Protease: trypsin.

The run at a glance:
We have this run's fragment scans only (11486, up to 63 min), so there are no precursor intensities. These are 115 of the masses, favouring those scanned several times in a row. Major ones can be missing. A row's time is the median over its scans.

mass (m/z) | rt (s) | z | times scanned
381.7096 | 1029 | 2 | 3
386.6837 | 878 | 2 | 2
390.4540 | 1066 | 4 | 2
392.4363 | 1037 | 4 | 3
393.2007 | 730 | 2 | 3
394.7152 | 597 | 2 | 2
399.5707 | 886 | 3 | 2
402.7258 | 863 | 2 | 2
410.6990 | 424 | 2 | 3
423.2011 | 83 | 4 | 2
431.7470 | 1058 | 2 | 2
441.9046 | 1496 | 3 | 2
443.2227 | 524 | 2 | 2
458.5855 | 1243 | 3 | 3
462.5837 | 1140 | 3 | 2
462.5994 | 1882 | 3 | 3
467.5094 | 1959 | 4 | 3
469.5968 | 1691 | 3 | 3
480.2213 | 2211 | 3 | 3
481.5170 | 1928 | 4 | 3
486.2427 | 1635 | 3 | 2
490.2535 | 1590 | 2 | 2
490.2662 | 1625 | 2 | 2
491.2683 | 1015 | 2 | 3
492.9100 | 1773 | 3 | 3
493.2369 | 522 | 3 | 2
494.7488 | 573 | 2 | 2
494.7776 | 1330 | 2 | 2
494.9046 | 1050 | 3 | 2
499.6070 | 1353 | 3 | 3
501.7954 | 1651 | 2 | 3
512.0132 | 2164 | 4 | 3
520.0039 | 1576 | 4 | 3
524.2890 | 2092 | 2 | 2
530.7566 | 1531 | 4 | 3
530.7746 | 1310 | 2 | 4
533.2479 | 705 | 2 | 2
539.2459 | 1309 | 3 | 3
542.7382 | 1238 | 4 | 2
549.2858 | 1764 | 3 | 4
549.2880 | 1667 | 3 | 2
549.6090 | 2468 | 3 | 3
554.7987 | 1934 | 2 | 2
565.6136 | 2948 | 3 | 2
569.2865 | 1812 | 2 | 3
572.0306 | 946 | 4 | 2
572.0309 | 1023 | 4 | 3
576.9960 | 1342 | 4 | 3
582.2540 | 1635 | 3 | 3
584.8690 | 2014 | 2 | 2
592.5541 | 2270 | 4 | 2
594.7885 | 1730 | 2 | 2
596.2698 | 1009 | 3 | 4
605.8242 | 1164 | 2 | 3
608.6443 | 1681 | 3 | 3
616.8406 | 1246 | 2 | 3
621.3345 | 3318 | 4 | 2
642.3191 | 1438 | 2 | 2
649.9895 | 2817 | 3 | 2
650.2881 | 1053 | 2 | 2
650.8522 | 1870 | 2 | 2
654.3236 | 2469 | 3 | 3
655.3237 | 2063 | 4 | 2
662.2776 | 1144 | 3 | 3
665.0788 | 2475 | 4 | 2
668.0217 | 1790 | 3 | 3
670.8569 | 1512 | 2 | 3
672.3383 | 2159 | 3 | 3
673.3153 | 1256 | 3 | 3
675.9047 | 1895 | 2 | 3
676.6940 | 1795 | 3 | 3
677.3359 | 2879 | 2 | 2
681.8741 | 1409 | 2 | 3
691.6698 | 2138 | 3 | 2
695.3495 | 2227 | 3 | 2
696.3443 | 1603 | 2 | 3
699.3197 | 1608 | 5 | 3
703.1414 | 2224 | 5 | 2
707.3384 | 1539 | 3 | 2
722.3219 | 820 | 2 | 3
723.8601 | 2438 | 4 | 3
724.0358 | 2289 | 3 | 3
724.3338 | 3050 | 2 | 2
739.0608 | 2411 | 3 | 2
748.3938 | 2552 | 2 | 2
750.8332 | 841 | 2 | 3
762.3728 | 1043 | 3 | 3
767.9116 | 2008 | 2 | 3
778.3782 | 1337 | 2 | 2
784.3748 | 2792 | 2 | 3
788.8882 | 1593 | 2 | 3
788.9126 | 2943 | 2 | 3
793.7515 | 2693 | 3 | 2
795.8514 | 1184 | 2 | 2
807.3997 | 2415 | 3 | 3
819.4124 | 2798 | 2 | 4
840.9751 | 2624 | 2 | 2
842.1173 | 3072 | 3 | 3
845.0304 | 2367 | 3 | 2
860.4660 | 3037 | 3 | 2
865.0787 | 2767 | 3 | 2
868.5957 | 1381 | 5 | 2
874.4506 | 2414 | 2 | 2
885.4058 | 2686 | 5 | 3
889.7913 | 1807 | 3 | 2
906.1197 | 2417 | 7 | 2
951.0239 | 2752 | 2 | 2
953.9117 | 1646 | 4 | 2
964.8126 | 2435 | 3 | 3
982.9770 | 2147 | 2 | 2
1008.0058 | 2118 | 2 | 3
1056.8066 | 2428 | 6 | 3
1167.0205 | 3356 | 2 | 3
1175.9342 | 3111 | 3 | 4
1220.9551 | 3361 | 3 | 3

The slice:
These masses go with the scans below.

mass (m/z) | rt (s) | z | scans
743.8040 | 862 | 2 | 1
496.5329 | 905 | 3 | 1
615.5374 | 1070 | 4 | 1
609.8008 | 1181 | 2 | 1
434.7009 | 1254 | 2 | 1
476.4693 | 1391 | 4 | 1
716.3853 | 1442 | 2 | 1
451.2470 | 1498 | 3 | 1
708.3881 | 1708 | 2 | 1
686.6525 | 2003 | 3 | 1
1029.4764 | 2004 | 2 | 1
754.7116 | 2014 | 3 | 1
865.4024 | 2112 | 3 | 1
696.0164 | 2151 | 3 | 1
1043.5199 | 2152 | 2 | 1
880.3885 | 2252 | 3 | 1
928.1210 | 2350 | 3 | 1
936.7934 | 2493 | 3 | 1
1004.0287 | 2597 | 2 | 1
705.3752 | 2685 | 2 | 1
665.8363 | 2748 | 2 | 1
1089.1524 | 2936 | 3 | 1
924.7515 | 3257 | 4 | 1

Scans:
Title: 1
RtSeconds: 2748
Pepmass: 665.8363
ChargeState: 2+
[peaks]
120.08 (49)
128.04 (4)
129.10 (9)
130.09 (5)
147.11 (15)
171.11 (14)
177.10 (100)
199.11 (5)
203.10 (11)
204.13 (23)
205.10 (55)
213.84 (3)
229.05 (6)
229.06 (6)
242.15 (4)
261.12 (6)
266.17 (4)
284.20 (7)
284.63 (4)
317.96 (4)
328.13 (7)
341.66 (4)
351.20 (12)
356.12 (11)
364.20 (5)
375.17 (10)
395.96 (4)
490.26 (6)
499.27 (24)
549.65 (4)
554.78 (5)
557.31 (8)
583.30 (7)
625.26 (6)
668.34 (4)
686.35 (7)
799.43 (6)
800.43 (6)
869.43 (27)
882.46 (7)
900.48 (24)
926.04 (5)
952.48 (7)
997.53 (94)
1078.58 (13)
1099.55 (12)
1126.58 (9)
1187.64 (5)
Interpreted peaks:
mz,ion
120.08,imm(F)
129.10,y_1-H2O
130.09,y_1-NH3
147.11,y_1
171.11,int. PT-CO
177.10,a_2
199.11,int. PT
204.13,y_2
205.10,b_2
351.20,y_3
490.26,y_9-H2O²⁺
499.27,y_9²⁺
554.78,y_10-H2O²⁺
668.34,y_6-H2O
686.35,y_6
799.43,y_7
800.43,y_7+i
900.48,y_8
997.53,y_9
1126.58,y_10
Matches: {"GFEPTLEALFGK with a sodium ion in place of a proton (+21.982 Da); the site is not settled": "probable, 90%"}

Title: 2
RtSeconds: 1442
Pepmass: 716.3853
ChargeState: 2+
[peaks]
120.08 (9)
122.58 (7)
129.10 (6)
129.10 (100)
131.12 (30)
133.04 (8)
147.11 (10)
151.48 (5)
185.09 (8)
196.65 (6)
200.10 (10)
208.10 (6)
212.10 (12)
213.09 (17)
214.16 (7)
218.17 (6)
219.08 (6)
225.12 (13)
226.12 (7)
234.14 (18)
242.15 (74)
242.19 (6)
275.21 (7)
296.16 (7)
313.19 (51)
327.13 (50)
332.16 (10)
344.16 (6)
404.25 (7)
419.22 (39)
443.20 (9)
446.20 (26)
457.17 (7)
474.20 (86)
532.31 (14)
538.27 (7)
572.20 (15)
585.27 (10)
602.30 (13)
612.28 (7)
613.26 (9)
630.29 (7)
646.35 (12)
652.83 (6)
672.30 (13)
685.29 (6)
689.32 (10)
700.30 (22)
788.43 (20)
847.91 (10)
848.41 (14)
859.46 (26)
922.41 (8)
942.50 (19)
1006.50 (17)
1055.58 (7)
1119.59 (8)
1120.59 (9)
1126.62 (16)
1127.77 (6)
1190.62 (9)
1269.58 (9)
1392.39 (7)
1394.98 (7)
Interpreted peaks:
mz,ion
129.10,y_1-H2O
147.11,y_1
214.16,a_2
225.12,b_2-NH3
234.14,y_2
242.15,b_2
296.16,b_3-NH3
313.19,b_3
332.16,int. ALM[Oxidation]
419.22,y_4
532.31,y_5
646.35,y_6
788.43,y_8
859.46,y_9
942.50,y_10-CH4SO
1006.50,y_10
1055.58,y_11-CH4SO
1119.59,y_11
1120.59,y_11+i
1126.62,y_12-CH4SO
1190.62,y_12
Matches: {"IQALM[Oxidation]AAANIGQSK": "confident, 99%"}

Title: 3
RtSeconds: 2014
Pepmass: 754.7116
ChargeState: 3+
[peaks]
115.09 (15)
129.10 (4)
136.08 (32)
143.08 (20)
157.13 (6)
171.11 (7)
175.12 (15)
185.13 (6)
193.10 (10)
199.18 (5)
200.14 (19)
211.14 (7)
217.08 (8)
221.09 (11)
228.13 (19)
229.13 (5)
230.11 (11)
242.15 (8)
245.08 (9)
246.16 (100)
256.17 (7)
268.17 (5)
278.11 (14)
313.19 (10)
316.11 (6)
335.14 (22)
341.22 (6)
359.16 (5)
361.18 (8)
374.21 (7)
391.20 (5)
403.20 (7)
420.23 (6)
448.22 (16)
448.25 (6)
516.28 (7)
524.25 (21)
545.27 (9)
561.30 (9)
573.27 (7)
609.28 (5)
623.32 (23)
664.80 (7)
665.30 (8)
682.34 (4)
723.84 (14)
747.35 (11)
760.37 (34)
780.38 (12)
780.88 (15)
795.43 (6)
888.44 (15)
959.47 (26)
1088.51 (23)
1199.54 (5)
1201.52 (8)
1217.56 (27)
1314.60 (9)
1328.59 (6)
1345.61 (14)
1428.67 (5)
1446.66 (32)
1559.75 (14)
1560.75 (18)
Interpreted peaks:
mz,ion
115.09,a_2
136.08,imm(Y)
143.08,b_2
157.13,int. AL-CO
171.11,int. LG
175.12,y_1
185.13,int. AL
193.10,int. GY-CO
200.14,int. NI-CO
221.09,int. GY
228.13,int. NI
229.13,y_2-NH3
230.11,int. TQ
242.15,int. ALG
246.16,y_2
256.17,b_3
278.11,int. YN
313.19,b_4
335.14,int. GYN
341.22,int. NIL
359.16,int. TQE
361.18,y_3
391.20,int. YNI
448.22,int. LGYN
524.25,y_4
573.27,b_6-NH3
609.28,y_10²⁺
623.32,y_5
664.80,y_11-NH3²⁺
665.30,y_11-NH3²⁺+i
723.84,y_12²⁺
760.37,y_6
780.38,y_13²⁺
780.88,y_13²⁺+i
888.44,y_7
959.47,y_8
1088.51,y_9
1199.54,y_10-H2O
1217.56,y_10
1328.59,y_11-NH3
1345.61,y_11
1446.66,y_12
1559.75,y_13
1560.75,y_13+i
Matches: {"AALGYNILTQEEAQHVYDAR": "confident, 99%"}

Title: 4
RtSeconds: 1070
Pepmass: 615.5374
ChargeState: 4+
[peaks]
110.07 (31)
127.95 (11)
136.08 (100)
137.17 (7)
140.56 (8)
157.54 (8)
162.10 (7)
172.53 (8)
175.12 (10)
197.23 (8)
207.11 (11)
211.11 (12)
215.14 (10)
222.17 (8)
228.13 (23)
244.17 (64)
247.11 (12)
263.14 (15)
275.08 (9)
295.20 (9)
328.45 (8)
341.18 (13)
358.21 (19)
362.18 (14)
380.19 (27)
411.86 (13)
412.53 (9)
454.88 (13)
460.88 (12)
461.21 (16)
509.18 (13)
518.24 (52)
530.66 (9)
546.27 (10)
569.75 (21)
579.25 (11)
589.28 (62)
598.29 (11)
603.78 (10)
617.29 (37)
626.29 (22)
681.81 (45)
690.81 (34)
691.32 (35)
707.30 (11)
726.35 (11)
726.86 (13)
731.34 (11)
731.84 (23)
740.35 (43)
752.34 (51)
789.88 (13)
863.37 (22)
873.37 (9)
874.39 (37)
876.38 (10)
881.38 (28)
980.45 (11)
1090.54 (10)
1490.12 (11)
Interpreted peaks: none
Matches: unknown

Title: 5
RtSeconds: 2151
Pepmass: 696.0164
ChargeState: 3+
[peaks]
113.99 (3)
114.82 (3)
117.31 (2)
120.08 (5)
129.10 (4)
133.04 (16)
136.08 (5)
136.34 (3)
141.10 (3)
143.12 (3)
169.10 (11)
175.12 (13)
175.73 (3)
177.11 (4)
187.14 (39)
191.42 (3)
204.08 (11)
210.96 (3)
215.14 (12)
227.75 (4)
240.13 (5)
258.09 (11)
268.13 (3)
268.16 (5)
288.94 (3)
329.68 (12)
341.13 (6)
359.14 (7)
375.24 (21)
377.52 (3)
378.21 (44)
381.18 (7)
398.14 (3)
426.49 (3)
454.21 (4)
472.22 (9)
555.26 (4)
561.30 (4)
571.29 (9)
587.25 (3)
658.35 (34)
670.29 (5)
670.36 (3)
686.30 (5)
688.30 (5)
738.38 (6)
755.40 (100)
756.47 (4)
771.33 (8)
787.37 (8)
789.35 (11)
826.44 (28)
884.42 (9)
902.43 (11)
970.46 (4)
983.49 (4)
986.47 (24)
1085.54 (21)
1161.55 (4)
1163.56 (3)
Interpreted peaks:
mz,ion
133.04,imm(C(cam))
141.10,int. AP-CO
169.10,int. AP
175.12,y_1
187.14,a_2
215.14,b_2
258.09,int. PC[Carbamidomethyl]
329.68,y_6²⁺
341.13,int. PC[Carbamidomethyl]T-H2O
359.14,int. PC[Carbamidomethyl]T
375.24,y_3
378.21,y_7²⁺
381.18,int. PPAD
472.22,int. PC[Carbamidomethyl]TL
561.30,y_5
571.29,int. PC[Carbamidomethyl]TLV
658.35,y_6
670.29,b_6-H2O
670.36,int. PC[Carbamidomethyl]TLVV
688.30,b_6
738.38,y_7-NH3
755.40,y_7
771.33,b_7-H2O
789.35,b_7
826.44,y_8
884.42,b_8-H2O
902.43,b_8
983.49,b_9-H2O
986.47,y_9
1085.54,y_10
Matches: {"TLTDPC[Carbamidomethyl]TLVVC[Carbamidomethyl]APPADSLR": "confident, 99%"}

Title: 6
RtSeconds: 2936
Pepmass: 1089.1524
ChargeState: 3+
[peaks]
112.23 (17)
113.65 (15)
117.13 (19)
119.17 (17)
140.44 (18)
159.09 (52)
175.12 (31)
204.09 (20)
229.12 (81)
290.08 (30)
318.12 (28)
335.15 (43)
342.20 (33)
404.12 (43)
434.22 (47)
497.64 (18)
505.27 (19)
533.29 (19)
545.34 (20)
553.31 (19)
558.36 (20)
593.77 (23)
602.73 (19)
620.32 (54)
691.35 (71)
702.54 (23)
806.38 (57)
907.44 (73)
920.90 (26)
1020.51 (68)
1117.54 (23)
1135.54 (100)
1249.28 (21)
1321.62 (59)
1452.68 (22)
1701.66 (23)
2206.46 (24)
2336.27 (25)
Interpreted peaks:
mz,ion
159.09,imm(W)
175.12,y_1
229.12,b_2
290.08,int. C[Carbamidomethyl]E
318.12,y_2-NH3
335.15,y_2
342.20,b_3
404.12,int. C[Carbamidomethyl]EN
434.22,y_3
505.27,b_4
533.29,y_4
620.32,y_5
691.35,y_6
806.38,y_7
907.44,y_8
1020.51,y_9
1117.54,y_10-H2O
1135.54,y_10
1321.62,y_11
1452.68,y_12
Matches: {"VEIYYNGQWGTVC[Carbamidomethyl]ENMWDLTDASVVC[Carbamidomethyl]R": "confident, 99%"}

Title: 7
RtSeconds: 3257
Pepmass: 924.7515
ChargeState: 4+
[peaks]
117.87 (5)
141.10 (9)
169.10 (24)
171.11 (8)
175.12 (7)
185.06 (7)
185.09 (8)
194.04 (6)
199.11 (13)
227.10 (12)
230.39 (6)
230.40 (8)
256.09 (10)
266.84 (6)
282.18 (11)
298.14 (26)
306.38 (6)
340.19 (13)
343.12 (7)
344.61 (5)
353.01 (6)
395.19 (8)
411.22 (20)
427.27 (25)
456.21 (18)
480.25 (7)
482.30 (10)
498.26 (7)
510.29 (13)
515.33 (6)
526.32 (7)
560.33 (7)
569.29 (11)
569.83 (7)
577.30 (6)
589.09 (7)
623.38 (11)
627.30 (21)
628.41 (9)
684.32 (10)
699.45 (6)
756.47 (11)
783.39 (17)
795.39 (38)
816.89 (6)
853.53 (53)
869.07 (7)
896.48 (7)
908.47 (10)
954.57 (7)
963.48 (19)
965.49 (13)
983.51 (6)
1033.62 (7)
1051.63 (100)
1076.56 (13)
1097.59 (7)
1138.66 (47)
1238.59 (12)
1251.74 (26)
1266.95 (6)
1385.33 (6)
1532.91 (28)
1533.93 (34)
Interpreted peaks:
mz,ion
141.10,int. AP-CO
169.10,int. AP
171.11,int. PT-CO
175.12,y_1
185.06,b_2-H2O
185.09,int. SP
199.11,int. PT
227.10,int. PE
256.09,b_3-H2O
282.18,int. LPA
298.14,int. PAE
340.19,int. PEL
395.19,int. PAPE
411.22,int. PAEL
427.27,y_8²⁺
482.30,int. PAILS
498.26,int. PELSA
510.29,int. PAELV
515.33,y_4
526.32,y_10²⁺
569.83,y_11²⁺
623.38,int. PAELVL
627.30,int. PELSAE
628.41,y_5
684.32,b_7
699.45,y_6
756.47,y_7
783.39,b_8
853.53,y_8
896.48,b_9
954.57,y_9
965.49,b_10-H2O
983.51,b_10
1033.62,y_10-H2O
1051.63,y_10
1138.66,y_11
1238.59,b_13-H2O
1251.74,y_12
1532.91,y_15
1533.93,y_15+i
Matches: {"DSAPAELVLSDGTLPAPELSAEPAILSPTPGALVQLR": "probable, 90%"}

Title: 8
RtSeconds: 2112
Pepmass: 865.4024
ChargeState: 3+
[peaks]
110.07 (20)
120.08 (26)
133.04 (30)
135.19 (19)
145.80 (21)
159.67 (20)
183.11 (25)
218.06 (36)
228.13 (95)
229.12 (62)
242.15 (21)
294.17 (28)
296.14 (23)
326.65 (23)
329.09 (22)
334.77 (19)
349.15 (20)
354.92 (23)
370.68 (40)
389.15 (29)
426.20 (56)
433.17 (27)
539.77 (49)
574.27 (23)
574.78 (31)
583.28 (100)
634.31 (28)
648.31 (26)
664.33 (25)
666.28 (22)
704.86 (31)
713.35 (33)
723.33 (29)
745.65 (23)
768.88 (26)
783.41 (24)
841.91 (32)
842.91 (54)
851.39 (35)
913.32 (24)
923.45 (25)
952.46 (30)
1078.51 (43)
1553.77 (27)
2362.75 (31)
Interpreted peaks:
mz,ion
110.07,imm(H)
120.08,imm(F)
133.04,imm(C(cam))
218.06,int. GC[Carbamidomethyl]
228.13,y_2-H2O
229.12,y_2-NH3
242.15,int. QL
294.17,b_2
326.65,b_5²⁺
349.15,int. NSF
389.15,y_3-NH3
426.20,b_7²⁺
539.77,b_9²⁺
574.27,b_10-H2O²⁺
574.78,b_10-H2O²⁺+i
583.28,b_10²⁺
648.31,b_11-NH3²⁺
704.86,b_12-NH3²⁺
713.35,b_12²⁺
723.33,b_6
768.88,b_13-NH3²⁺
841.91,b_14²⁺
851.39,b_7
923.45,b_15²⁺
1078.51,b_9
1553.77,b_13
Matches: {"HRTPC[Carbamidomethyl]AQLNSFLQEYGTQGC[Carbamidomethyl]QV": "probable, 90%"}

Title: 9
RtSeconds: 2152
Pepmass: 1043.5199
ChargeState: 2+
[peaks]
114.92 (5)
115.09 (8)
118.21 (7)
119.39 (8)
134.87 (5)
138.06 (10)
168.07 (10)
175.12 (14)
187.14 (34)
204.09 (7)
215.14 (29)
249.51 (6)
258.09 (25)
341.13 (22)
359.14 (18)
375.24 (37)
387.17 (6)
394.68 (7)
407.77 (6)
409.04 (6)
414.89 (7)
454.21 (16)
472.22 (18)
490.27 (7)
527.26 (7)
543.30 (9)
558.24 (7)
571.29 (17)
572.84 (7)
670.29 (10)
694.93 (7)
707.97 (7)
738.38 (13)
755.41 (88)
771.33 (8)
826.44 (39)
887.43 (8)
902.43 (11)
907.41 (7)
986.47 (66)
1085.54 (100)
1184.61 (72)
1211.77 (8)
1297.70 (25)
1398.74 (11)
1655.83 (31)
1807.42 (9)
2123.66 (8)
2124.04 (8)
Same neutral mass as scan 5, in a different charge state and at about the same time. Shared peaks include that scan's b_2, b_8, y_1, y_3, y_7, y_8, y_9 and y_10.
Interpreted peaks:
mz,ion
175.12,y_1
187.14,a_2
215.14,b_2
258.09,int. PC[Carbamidomethyl]
341.13,int. PC[Carbamidomethyl]T-H2O
359.14,int. PC[Carbamidomethyl]T
375.24,y_3
472.22,int. PC[Carbamidomethyl]TL
490.27,y_4
571.29,int. PC[Carbamidomethyl]TLV
670.29,b_6-H2O
738.38,y_7-NH3
755.41,y_7
771.33,b_7-H2O
826.44,y_8
902.43,b_8
986.47,y_9
1085.54,y_10
1184.61,y_11
1297.70,y_12
1398.74,y_13
1655.83,y_15
Matches: {"TLTDPC[Carbamidomethyl]TLVVC[Carbamidomethyl]APPADSLR": "confident, 99%"}

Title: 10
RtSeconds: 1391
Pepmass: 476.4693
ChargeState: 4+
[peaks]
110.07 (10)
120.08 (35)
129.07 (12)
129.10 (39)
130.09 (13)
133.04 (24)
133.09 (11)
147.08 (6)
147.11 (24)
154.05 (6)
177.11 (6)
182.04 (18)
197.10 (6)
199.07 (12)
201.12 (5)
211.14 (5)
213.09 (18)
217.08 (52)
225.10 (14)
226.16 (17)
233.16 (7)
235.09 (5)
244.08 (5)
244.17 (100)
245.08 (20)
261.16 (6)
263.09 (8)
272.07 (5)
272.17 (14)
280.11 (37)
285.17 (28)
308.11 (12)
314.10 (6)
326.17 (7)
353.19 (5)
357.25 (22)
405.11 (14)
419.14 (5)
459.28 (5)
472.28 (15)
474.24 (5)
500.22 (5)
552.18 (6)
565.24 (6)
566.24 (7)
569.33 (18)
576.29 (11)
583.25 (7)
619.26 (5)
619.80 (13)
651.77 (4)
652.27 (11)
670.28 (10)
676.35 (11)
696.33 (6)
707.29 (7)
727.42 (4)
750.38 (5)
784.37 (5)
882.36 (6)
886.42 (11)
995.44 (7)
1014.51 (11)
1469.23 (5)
Interpreted peaks:
mz,ion
110.07,imm(H)
120.08,imm(F)
129.10,y_1-H2O
130.09,y_1-NH3
133.04,imm(C(cam))
147.11,y_1
197.10,int. SH-CO
201.12,int. LS
211.14,int. LP
213.09,int. PD
217.08,a_2
225.10,int. SH
226.16,y_2-H2O
233.16,int. FL-CO
244.17,y_2
245.08,b_2
261.16,int. FL
280.11,int. C[Carbamidomethyl]F-CO
285.17,y_5²⁺
308.11,int. C[Carbamidomethyl]F
326.17,int. PDL
353.19,int. SHK
357.25,y_3
405.11,b_3
472.28,y_4
500.22,b_8-H2O²⁺
552.18,b_4
569.33,y_5
576.29,y_10²⁺
619.80,y_11²⁺
676.35,y_12²⁺
707.29,b_12-H2O²⁺
886.42,y_8
1014.51,y_9
Matches: {"N[Deamidated]EC[Carbamidomethyl]FLSHKDDSPDLPK": "confident, 98%"}

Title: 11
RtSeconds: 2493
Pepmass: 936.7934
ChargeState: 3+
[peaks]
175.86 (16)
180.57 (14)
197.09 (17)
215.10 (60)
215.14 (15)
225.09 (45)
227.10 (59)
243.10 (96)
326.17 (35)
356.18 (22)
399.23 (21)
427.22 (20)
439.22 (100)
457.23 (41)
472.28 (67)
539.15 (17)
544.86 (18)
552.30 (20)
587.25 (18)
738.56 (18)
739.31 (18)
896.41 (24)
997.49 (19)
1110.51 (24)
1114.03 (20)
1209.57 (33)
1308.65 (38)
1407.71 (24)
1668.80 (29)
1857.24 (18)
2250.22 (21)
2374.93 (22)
Interpreted peaks:
mz,ion
215.10,a_2
215.14,int. TL
225.09,b_2-H2O
227.10,int. PE
243.10,b_2
326.17,int. PEV
356.18,b_3
427.22,int. TPEV
439.22,b_4-H2O
457.23,b_4
472.28,y_4
552.30,b_5-H2O
896.41,y_8
997.49,y_18²⁺
1110.51,y_10
1209.57,y_11
1308.65,y_12
1407.71,y_13
1668.80,y_15
Matches: {"[Delta:H(2)C(2)]-DTLTISGTPEVTC[Carbamidomethyl]VVVDVGHDDPEVK": "possible, 40%"}

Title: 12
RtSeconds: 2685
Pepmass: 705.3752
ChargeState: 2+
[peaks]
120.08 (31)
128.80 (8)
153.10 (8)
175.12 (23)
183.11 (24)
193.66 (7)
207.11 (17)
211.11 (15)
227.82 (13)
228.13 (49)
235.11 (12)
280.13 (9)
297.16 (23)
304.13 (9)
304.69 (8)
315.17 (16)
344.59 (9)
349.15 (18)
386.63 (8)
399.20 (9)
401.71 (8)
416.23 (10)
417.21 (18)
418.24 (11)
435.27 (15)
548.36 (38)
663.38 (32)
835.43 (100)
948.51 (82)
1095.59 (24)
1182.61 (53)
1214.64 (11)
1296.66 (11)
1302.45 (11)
Interpreted peaks:
mz,ion
120.08,imm(F)
175.12,y_1
207.11,int. SF-CO
211.11,b_2-NH3
228.13,b_2
235.11,int. SF
297.16,b_3-H2O
315.17,b_3
349.15,int. NSF
418.24,y_3-NH3
435.27,y_3
548.36,y_4
663.38,y_5
835.43,y_7
948.51,y_8
1095.59,y_9
1182.61,y_10
1296.66,y_11
Matches: {"LNSFLGDDIFLR": "confident, 99%"}

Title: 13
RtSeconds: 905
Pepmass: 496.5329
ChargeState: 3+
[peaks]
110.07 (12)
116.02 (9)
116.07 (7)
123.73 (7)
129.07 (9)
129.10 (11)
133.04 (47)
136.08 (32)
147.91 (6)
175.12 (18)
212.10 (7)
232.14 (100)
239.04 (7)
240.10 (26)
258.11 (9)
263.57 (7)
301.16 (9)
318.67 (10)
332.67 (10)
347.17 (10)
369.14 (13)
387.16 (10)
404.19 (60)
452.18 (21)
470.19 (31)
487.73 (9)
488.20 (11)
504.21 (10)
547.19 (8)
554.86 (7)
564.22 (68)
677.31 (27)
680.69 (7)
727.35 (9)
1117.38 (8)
Interpreted peaks:
mz,ion
133.04,imm(C(cam))
136.08,imm(Y)
175.12,y_1
232.14,y_2
240.10,b_2-H2O
258.11,b_2
347.17,y_3
369.14,b_3-H2O
387.16,y_4-NH3
404.19,y_4
470.19,b_4-H2O
488.20,b_4
547.19,y_5-NH3
564.22,y_5
677.31,y_6
Matches: {"EQETYC[Carbamidomethyl]IC[Carbamidomethyl]GN[Deamidated]GR": "confident, 99%"}

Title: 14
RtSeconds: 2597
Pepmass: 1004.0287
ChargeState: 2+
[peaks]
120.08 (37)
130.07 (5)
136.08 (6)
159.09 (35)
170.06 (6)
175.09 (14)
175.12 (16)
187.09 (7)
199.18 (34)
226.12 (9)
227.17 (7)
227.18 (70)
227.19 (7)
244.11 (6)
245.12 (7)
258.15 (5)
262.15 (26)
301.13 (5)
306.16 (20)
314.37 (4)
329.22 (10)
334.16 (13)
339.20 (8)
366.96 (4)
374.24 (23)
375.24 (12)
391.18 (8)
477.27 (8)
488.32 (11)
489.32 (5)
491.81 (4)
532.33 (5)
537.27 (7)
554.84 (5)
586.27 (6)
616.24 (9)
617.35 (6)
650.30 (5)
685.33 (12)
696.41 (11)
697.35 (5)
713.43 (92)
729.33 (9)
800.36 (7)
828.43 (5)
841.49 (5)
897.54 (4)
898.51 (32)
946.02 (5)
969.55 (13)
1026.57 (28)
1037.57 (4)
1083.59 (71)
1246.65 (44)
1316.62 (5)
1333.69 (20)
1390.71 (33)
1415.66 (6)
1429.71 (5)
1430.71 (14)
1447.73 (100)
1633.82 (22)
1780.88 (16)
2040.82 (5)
Interpreted peaks:
mz,ion
120.08,imm(F)
136.08,imm(Y)
159.09,imm(W)
175.12,y_1
199.18,a_2
226.12,int. QP
227.18,b_2
244.11,int. WG
245.12,y_2-NH3
262.15,y_2
301.13,int. WGG
306.16,int. FW-CO
334.16,int. FW
339.20,int. PQL
374.24,b_3
375.24,y_3
391.18,int. FWG
488.32,y_4
617.35,b_5
696.41,y_6-NH3
713.43,y_6
841.49,y_7
898.51,y_8
969.55,y_9
1026.57,y_10
1083.59,y_11
1246.65,y_12
1333.69,y_13
1390.71,y_14
1429.71,y_15-H2O
1430.71,y_15-NH3
1447.73,y_15
1633.82,y_16
1780.88,y_17
Matches: {"LLFWGGSYGGAGQPQLISR": "confident, 99%"}
Probable co-eluting peptide: MGPSNVVPGDSMQLAITGGNEEGFFTTQK [z=3] - y_4 477.27, b_6 586.27, b_7 685.33, y_7 828.43

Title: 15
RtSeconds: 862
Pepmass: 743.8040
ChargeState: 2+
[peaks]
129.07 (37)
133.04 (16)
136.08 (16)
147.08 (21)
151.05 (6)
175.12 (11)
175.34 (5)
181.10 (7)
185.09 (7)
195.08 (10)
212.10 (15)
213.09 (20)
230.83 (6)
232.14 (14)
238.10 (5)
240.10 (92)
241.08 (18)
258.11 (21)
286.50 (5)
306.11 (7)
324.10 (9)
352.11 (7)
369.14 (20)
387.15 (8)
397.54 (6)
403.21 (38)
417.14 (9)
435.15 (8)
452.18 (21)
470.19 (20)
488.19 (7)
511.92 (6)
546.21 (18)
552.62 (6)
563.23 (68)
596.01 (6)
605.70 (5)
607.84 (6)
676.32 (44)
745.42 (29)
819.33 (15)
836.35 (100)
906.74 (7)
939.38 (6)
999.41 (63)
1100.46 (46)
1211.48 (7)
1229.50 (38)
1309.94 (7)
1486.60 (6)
Compared with scan 13, the neutral mass is about 0.98 Da lighter. Recurring here: that scan's b_2, b_4, y_1 and y_2. Shifted by that mass: scan 13's y_4 to 403.21, y_5 to 563.23, y_6 to 676.32.
Interpreted peaks:
mz,ion
133.04,imm(C(cam))
136.08,imm(Y)
175.12,y_1
232.14,y_2
240.10,b_2-H2O
241.08,b_2-NH3
258.11,b_2
324.10,int. YC[Carbamidomethyl]
369.14,b_3-H2O
387.15,b_3
403.21,y_4
470.19,b_4-H2O
488.19,b_4
546.21,y_5-NH3
563.23,y_5
676.32,y_6
819.33,y_7-NH3
836.35,y_7
999.41,y_8
1100.46,y_9
1229.50,y_10
1486.60,precursor
Matches: {"EQETYC[Carbamidomethyl]IC[Carbamidomethyl]GNGR": "confident, 99%"}

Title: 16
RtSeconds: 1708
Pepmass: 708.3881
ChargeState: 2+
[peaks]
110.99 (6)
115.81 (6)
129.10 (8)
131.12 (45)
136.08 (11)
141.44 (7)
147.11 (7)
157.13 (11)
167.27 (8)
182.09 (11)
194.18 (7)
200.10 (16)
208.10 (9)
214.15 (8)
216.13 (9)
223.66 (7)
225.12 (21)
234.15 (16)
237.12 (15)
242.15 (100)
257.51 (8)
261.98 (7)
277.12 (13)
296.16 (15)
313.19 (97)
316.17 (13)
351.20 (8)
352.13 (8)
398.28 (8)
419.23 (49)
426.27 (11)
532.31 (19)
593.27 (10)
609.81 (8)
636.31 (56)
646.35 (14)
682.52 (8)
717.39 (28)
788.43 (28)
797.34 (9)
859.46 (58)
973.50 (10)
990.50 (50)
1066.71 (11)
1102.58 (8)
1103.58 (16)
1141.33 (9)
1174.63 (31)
Compared with scan 2, this peptide measures about 15.99 Da lighter. The peaks in common include scan 2's b_3, y_1, y_2, y_4, y_5, y_6, y_8 and y_9. Shifted by that mass: that scan's y_10 to 990.50, y_11 to 1103.58, y_12 to 1174.63.
Interpreted peaks:
mz,ion
129.10,y_1-H2O
147.11,y_1
200.10,int. QA
214.15,a_2
216.13,y_2-H2O
225.12,b_2-NH3
234.15,y_2
242.15,b_2
296.16,b_3-NH3
313.19,b_3
316.17,int. ALM
398.28,a_4
419.23,y_4
426.27,b_4
532.31,y_5
646.35,y_6
717.39,y_7
788.43,y_8
859.46,y_9
990.50,y_10
1103.58,y_11
1174.63,y_12
Matches: {"IQALMAAANIGQSK": "confident, 99%"}

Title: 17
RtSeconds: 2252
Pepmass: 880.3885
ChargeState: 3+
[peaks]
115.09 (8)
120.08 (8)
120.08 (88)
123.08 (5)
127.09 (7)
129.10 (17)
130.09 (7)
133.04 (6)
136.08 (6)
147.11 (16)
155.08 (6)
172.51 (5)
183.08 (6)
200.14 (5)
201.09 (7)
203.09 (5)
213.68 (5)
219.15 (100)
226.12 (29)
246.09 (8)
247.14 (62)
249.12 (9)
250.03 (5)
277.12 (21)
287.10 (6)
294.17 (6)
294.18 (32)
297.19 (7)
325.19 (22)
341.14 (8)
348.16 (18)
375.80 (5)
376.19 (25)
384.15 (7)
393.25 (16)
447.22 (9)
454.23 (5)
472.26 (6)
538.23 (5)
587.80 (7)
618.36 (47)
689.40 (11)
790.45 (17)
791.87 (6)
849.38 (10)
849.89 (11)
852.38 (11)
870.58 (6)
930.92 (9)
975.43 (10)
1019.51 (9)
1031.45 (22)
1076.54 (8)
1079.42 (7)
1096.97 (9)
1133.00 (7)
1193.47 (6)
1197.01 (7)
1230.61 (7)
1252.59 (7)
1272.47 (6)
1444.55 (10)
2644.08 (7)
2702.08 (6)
Interpreted peaks:
mz,ion
120.08,imm(F)
127.09,int. GP-CO
129.10,y_1-H2O
130.09,y_1-NH3
133.04,imm(C(cam))
136.08,imm(Y)
147.11,y_1
155.08,int. GP
183.08,int. EA-H2O
201.09,int. EA
203.09,int. AM
219.15,a_2
226.12,int. PQ
246.09,int. MN
247.14,b_2
249.12,int. FE-CO
277.12,int. FE
294.18,y_2
325.19,int. PQV
348.16,int. FEA
376.19,b_3
384.15,int. PGGGD
393.25,y_3
447.22,b_4
472.26,int. PQVF
618.36,y_5
689.40,y_6
790.45,y_7
849.38,y_17²⁺
849.89,y_17²⁺+i
930.92,y_18²⁺
1019.51,y_10
1031.45,y_20²⁺
1076.54,y_11
1079.42,b_9
1096.97,y_21²⁺
1197.01,y_23²⁺
1230.61,y_13
Matches: {"VFEAMNSYDLGC[Carbamidomethyl]GPGGGDTAPQVFK + a sodium ion in place of a proton (+21.982 Da) (site open)": "probable, 90%"}

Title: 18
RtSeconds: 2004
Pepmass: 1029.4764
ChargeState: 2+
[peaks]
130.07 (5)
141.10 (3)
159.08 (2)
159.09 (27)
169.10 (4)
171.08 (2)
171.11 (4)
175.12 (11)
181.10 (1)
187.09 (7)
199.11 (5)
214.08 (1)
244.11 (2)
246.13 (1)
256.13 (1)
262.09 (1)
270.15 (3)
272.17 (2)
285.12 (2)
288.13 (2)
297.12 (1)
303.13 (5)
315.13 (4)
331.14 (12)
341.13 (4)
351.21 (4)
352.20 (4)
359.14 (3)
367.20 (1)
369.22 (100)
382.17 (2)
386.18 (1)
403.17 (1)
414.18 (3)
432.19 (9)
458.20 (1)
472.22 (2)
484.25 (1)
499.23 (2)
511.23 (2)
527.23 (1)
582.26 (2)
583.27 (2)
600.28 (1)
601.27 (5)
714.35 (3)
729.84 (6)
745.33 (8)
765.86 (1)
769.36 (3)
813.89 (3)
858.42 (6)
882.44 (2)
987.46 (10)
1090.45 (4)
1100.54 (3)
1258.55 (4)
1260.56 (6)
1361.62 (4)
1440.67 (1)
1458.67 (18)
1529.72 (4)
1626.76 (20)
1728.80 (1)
Interpreted peaks:
mz,ion
141.10,int. PA-CO
159.09,imm(W)
169.10,int. PA
171.11,int. TP-CO
175.12,y_1
181.10,int. TP-H2O
199.11,int. TP
244.11,int. GW
262.09,int. TC[Carbamidomethyl]
270.15,int. TPA
272.17,y_2
288.13,int. WT
331.14,b_3
341.13,int. PTC[Carbamidomethyl]-H2O
351.21,y_3-H2O
352.20,y_3-NH3
359.14,int. PTC[Carbamidomethyl]
367.20,int. TPAP
369.22,y_3
403.17,int. C[Carbamidomethyl]IE
414.18,b_4-H2O
432.19,b_4
472.22,int. PTC[Carbamidomethyl]I
484.25,y_4
511.23,b_5-H2O
527.23,int. PAPTC[Carbamidomethyl]
582.26,b_6-H2O
600.28,b_6
601.27,int. PTC[Carbamidomethyl]IE
714.35,int. PTC[Carbamidomethyl]IEI
729.84,y_12²⁺
745.33,y_6
813.89,y_14²⁺
858.42,y_7
987.46,y_8
1100.54,y_9
1260.56,y_10
1361.62,y_11
1440.67,y_12-H2O
1458.67,y_12
1529.72,y_13
1626.76,y_14
Matches: {"SGWTPAPTC[Carbamidomethyl]IEITC[Carbamidomethyl]DPPR": "confident, 99%"}

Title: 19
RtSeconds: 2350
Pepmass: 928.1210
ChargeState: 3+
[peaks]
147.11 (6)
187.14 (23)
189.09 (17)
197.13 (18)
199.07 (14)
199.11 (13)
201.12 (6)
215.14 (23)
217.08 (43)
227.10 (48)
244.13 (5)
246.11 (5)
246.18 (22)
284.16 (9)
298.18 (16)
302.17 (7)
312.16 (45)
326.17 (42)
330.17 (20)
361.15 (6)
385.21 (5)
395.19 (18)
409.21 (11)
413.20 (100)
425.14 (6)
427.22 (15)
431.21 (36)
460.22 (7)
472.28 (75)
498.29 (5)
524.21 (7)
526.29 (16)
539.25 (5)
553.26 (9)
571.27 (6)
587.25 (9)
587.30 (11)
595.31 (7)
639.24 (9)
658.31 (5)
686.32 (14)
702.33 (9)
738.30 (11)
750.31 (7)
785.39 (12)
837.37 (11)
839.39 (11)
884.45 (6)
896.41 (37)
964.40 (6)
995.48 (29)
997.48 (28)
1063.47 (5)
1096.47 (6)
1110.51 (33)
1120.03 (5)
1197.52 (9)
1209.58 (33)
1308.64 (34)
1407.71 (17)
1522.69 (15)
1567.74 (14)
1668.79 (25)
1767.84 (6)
Interpreted peaks:
mz,ion
147.11,y_1
187.14,int. TL-CO
189.09,a_2
197.13,int. TL-H2O
199.07,b_2-H2O
199.11,int. TP
201.12,int. IS
215.14,int. TL
217.08,b_2
227.10,int. PE
246.11,int. SGT
246.18,y_2
302.17,a_3
312.16,b_3-H2O
326.17,int. PEV
330.17,b_3
361.15,int. VTC[Carbamidomethyl]
413.20,b_4-H2O
425.14,int. GHDD
427.22,int. TPEV
431.21,b_4
460.22,int. VTC[Carbamidomethyl]V
472.28,y_4
526.29,b_5-H2O
587.25,int. PEVTC[Carbamidomethyl]
587.30,y_5
686.32,int. PEVTC[Carbamidomethyl]V
702.33,y_6
839.39,y_7
896.41,y_8
995.48,y_9
997.48,y_18²⁺
1110.51,y_10
1120.03,y_21²⁺
1209.58,y_11
1308.64,y_12
1407.71,y_13
1567.74,y_14
1668.79,y_15
1767.84,y_16
Matches: {"DTLTISGTPEVTC[Carbamidomethyl]VVVDVGHDDPEVK": "confident, 99%"}

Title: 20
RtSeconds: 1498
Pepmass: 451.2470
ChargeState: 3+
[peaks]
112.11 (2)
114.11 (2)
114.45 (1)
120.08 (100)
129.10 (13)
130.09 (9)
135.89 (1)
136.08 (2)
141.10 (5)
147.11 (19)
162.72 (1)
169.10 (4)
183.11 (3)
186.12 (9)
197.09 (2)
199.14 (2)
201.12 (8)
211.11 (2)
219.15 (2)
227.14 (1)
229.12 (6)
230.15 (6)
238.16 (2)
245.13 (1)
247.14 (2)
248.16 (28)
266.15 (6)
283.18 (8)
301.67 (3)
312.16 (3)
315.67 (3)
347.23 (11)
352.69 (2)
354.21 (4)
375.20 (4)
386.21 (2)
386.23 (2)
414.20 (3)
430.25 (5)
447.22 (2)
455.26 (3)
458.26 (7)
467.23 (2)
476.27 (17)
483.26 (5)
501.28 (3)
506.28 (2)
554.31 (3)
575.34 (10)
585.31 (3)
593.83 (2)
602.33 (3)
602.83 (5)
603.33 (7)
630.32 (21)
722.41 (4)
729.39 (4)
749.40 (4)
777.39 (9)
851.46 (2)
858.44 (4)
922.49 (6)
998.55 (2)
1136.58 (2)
Interpreted peaks:
mz,ion
120.08,imm(F)
129.10,y_1-H2O
130.09,y_1-NH3
147.11,y_1
183.11,int. VT-H2O
201.12,int. VT
211.11,int. VE-H2O
219.15,int. FV-CO
229.12,int. VE
230.15,y_2-H2O
245.13,b_2
247.14,int. FV
248.16,y_2
283.18,int. PK[Carbamidomethyl]
315.67,b_5²⁺
347.23,y_3
354.21,int. PK[Carbamidomethyl]A
386.21,int. K[Carbamidomethyl]AE
430.25,b_3
447.22,int. AEFV
458.26,y_4-H2O
476.27,y_4
483.26,int. PK[Carbamidomethyl]AE
501.28,b_4
554.31,y_9²⁺
575.34,y_5
593.83,y_10-H2O²⁺
602.33,a_5
602.83,y_10²⁺
603.33,y_10²⁺+i
630.32,b_5
722.41,y_6
729.39,int. PK[Carbamidomethyl]AEFV
749.40,a_6
777.39,b_6
851.46,y_7
922.49,y_8
Matches: {"FPK[Carbamidomethyl]AEFVEVTK": "probable, 90%"}

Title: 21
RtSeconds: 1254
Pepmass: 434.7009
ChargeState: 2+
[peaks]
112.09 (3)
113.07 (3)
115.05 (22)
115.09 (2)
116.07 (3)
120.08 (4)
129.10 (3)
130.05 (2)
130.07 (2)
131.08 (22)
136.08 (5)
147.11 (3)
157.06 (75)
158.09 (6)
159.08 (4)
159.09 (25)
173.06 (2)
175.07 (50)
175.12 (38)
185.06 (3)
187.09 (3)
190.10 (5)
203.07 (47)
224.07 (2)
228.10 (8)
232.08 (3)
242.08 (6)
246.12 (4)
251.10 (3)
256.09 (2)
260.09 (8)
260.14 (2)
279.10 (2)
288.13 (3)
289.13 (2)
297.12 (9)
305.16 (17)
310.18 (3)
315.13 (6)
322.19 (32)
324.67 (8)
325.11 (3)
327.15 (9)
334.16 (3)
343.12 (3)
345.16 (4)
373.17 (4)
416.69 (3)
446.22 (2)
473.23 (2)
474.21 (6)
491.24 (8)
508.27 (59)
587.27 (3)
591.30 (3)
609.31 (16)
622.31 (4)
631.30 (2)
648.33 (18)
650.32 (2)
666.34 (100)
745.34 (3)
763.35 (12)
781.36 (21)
Interpreted peaks:
mz,ion
112.09,imm(R-NH3)
120.08,imm(F)
131.08,int. GT-CO
158.09,y_1-NH3
159.08,int. GT
159.09,imm(W)
173.06,int. DG
175.07,a_2
175.12,y_1
185.06,b_2-H2O
203.07,b_2
242.08,b_3-H2O
260.09,b_3
260.14,int. TW-CO
288.13,int. TW
305.16,y_4²⁺
322.19,y_2
324.67,y_5-H2O²⁺
327.15,int. GTW-H2O
334.16,int. WF
343.12,b_4-H2O
345.16,int. GTW
491.24,y_3-NH3
508.27,y_3
591.30,y_4-H2O
609.31,y_4
648.33,y_5-H2O
666.34,y_5
763.35,y_6-H2O
781.36,y_6
Matches: {"SDGTWFR": "confident, 99%"}

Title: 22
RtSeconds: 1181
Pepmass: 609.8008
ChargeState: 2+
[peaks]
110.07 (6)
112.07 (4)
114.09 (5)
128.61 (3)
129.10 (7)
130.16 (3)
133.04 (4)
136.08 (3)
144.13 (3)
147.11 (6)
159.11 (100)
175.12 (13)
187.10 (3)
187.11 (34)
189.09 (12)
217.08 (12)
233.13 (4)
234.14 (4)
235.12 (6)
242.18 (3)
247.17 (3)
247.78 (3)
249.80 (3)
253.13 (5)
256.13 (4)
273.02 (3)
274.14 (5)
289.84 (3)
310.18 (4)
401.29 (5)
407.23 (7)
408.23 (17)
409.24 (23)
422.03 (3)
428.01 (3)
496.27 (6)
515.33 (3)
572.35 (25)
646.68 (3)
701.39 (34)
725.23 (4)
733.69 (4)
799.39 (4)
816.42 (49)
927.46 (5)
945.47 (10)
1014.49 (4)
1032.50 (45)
Interpreted peaks:
mz,ion
159.11,a_2
175.12,y_1
187.11,b_2
189.09,int. SE-CO
217.08,int. SE
256.13,b_3-H2O
274.14,b_3
401.29,y_3
515.33,y_4
572.35,y_5
701.39,y_6
799.39,y_7-NH3
816.42,y_7
927.46,y_8-H2O
945.47,y_8
1014.49,y_9-H2O
1032.50,y_9
Matches: {"SVSEN[Deamidated]EGNLLR": "confident, 99%"}

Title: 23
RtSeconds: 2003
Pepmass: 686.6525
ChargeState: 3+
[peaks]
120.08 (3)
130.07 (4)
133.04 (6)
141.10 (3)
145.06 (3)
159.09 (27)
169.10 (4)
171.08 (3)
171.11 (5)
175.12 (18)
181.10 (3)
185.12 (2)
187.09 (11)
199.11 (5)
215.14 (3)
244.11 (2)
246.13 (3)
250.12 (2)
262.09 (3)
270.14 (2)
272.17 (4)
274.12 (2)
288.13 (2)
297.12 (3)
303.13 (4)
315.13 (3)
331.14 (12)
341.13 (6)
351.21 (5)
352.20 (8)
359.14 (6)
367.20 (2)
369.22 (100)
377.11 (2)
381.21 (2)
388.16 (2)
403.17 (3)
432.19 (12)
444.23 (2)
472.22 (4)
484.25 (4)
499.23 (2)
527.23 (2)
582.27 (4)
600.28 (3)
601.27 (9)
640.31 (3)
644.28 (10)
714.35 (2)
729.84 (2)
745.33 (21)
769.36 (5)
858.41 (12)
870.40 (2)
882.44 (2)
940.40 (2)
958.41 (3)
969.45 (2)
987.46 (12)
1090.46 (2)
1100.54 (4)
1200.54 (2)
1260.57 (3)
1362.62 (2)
The same neutral mass as scan 18, at another charge and at about the same time. The peaks in common include that scan's y_3, y_4, y_6, y_7, y_8, y_9, y_10 and y_12²⁺.
Interpreted peaks:
mz,ion
133.04,imm(C(cam))
141.10,int. PA-CO
145.06,b_2
159.09,imm(W)
169.10,int. PA
171.11,int. TP-CO
175.12,y_1
181.10,int. TP-H2O
185.12,y_3²⁺
199.11,int. TP
215.14,int. IT
244.11,int. GW
246.13,int. C[Carbamidomethyl]I-CO
262.09,int. TC[Carbamidomethyl]
270.14,int. TPA
272.17,y_2
274.12,int. C[Carbamidomethyl]I
288.13,int. WT
331.14,b_3
341.13,int. PTC[Carbamidomethyl]-H2O
351.21,y_3-H2O
352.20,y_3-NH3
359.14,int. PTC[Carbamidomethyl]
367.20,int. TPAP
369.22,y_3
377.11,int. TC[Carbamidomethyl]D
403.17,int. C[Carbamidomethyl]IE
432.19,b_4
472.22,int. PTC[Carbamidomethyl]I
484.25,y_4
527.23,int. PAPTC[Carbamidomethyl]
582.27,b_6-H2O
600.28,b_6
601.27,int. PTC[Carbamidomethyl]IE
640.31,int. PAPTC[Carbamidomethyl]I
644.28,y_5
714.35,int. PTC[Carbamidomethyl]IEI
729.84,y_12²⁺
745.33,y_6
858.41,y_7
940.40,b_9-H2O
958.41,b_9
969.45,y_8-H2O
987.46,y_8
1100.54,y_9
1200.54,b_11
1260.57,y_10
Matches: {"SGWTPAPTC[Carbamidomethyl]IEITC[Carbamidomethyl]DPPR": "confident, 99%"}

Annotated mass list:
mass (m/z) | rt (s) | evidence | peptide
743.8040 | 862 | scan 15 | EQETYC[Carbamidomethyl]IC[Carbamidomethyl]GNGR
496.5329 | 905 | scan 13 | EQETYC[Carbamidomethyl]IC[Carbamidomethyl]GN[Deamidated]GR
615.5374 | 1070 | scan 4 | unassigned
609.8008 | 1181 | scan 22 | SVSEN[Deamidated]EGNLLR
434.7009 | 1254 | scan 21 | SDGTWFR
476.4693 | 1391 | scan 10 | N[Deamidated]EC[Carbamidomethyl]FLSHKDDSPDLPK
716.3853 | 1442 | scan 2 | IQALM[Oxidation]AAANIGQSK
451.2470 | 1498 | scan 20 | FPK[Carbamidomethyl]AEFVEVTK
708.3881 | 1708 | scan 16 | IQALMAAANIGQSK
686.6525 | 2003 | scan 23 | SGWTPAPTC[Carbamidomethyl]IEITC[Carbamidomethyl]DPPR
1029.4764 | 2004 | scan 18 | SGWTPAPTC[Carbamidomethyl]IEITC[Carbamidomethyl]DPPR
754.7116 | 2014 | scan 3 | AALGYNILTQEEAQHVYDAR
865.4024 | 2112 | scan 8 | HRTPC[Carbamidomethyl]AQLNSFLQEYGTQGC[Carbamidomethyl]QV
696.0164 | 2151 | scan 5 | TLTDPC[Carbamidomethyl]TLVVC[Carbamidomethyl]APPADSLR
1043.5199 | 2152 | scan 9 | TLTDPC[Carbamidomethyl]TLVVC[Carbamidomethyl]APPADSLR
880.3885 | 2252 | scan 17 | VFEAMNSYDLGC[Carbamidomethyl]GPGGGDTAPQVFK with a sodium ion in place of a proton (+21.982 Da) (unlocalised)
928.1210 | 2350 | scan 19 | DTLTISGTPEVTC[Carbamidomethyl]VVVDVGHDDPEVK
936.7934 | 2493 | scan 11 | [Delta:H(2)C(2)]-DTLTISGTPEVTC[Carbamidomethyl]VVVDVGHDDPEVK (only a guess)
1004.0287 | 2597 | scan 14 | LLFWGGSYGGAGQPQLISR
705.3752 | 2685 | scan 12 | LNSFLGDDIFLR
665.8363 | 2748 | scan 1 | GFEPTLEALFGK with a sodium ion in place of a proton (+21.982 Da); the site is not settled
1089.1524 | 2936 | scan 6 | VEIYYNGQWGTVC[Carbamidomethyl]ENMWDLTDASVVC[Carbamidomethyl]R
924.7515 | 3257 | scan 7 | DSAPAELVLSDGTLPAPELSAEPAILSPTPGALVQLR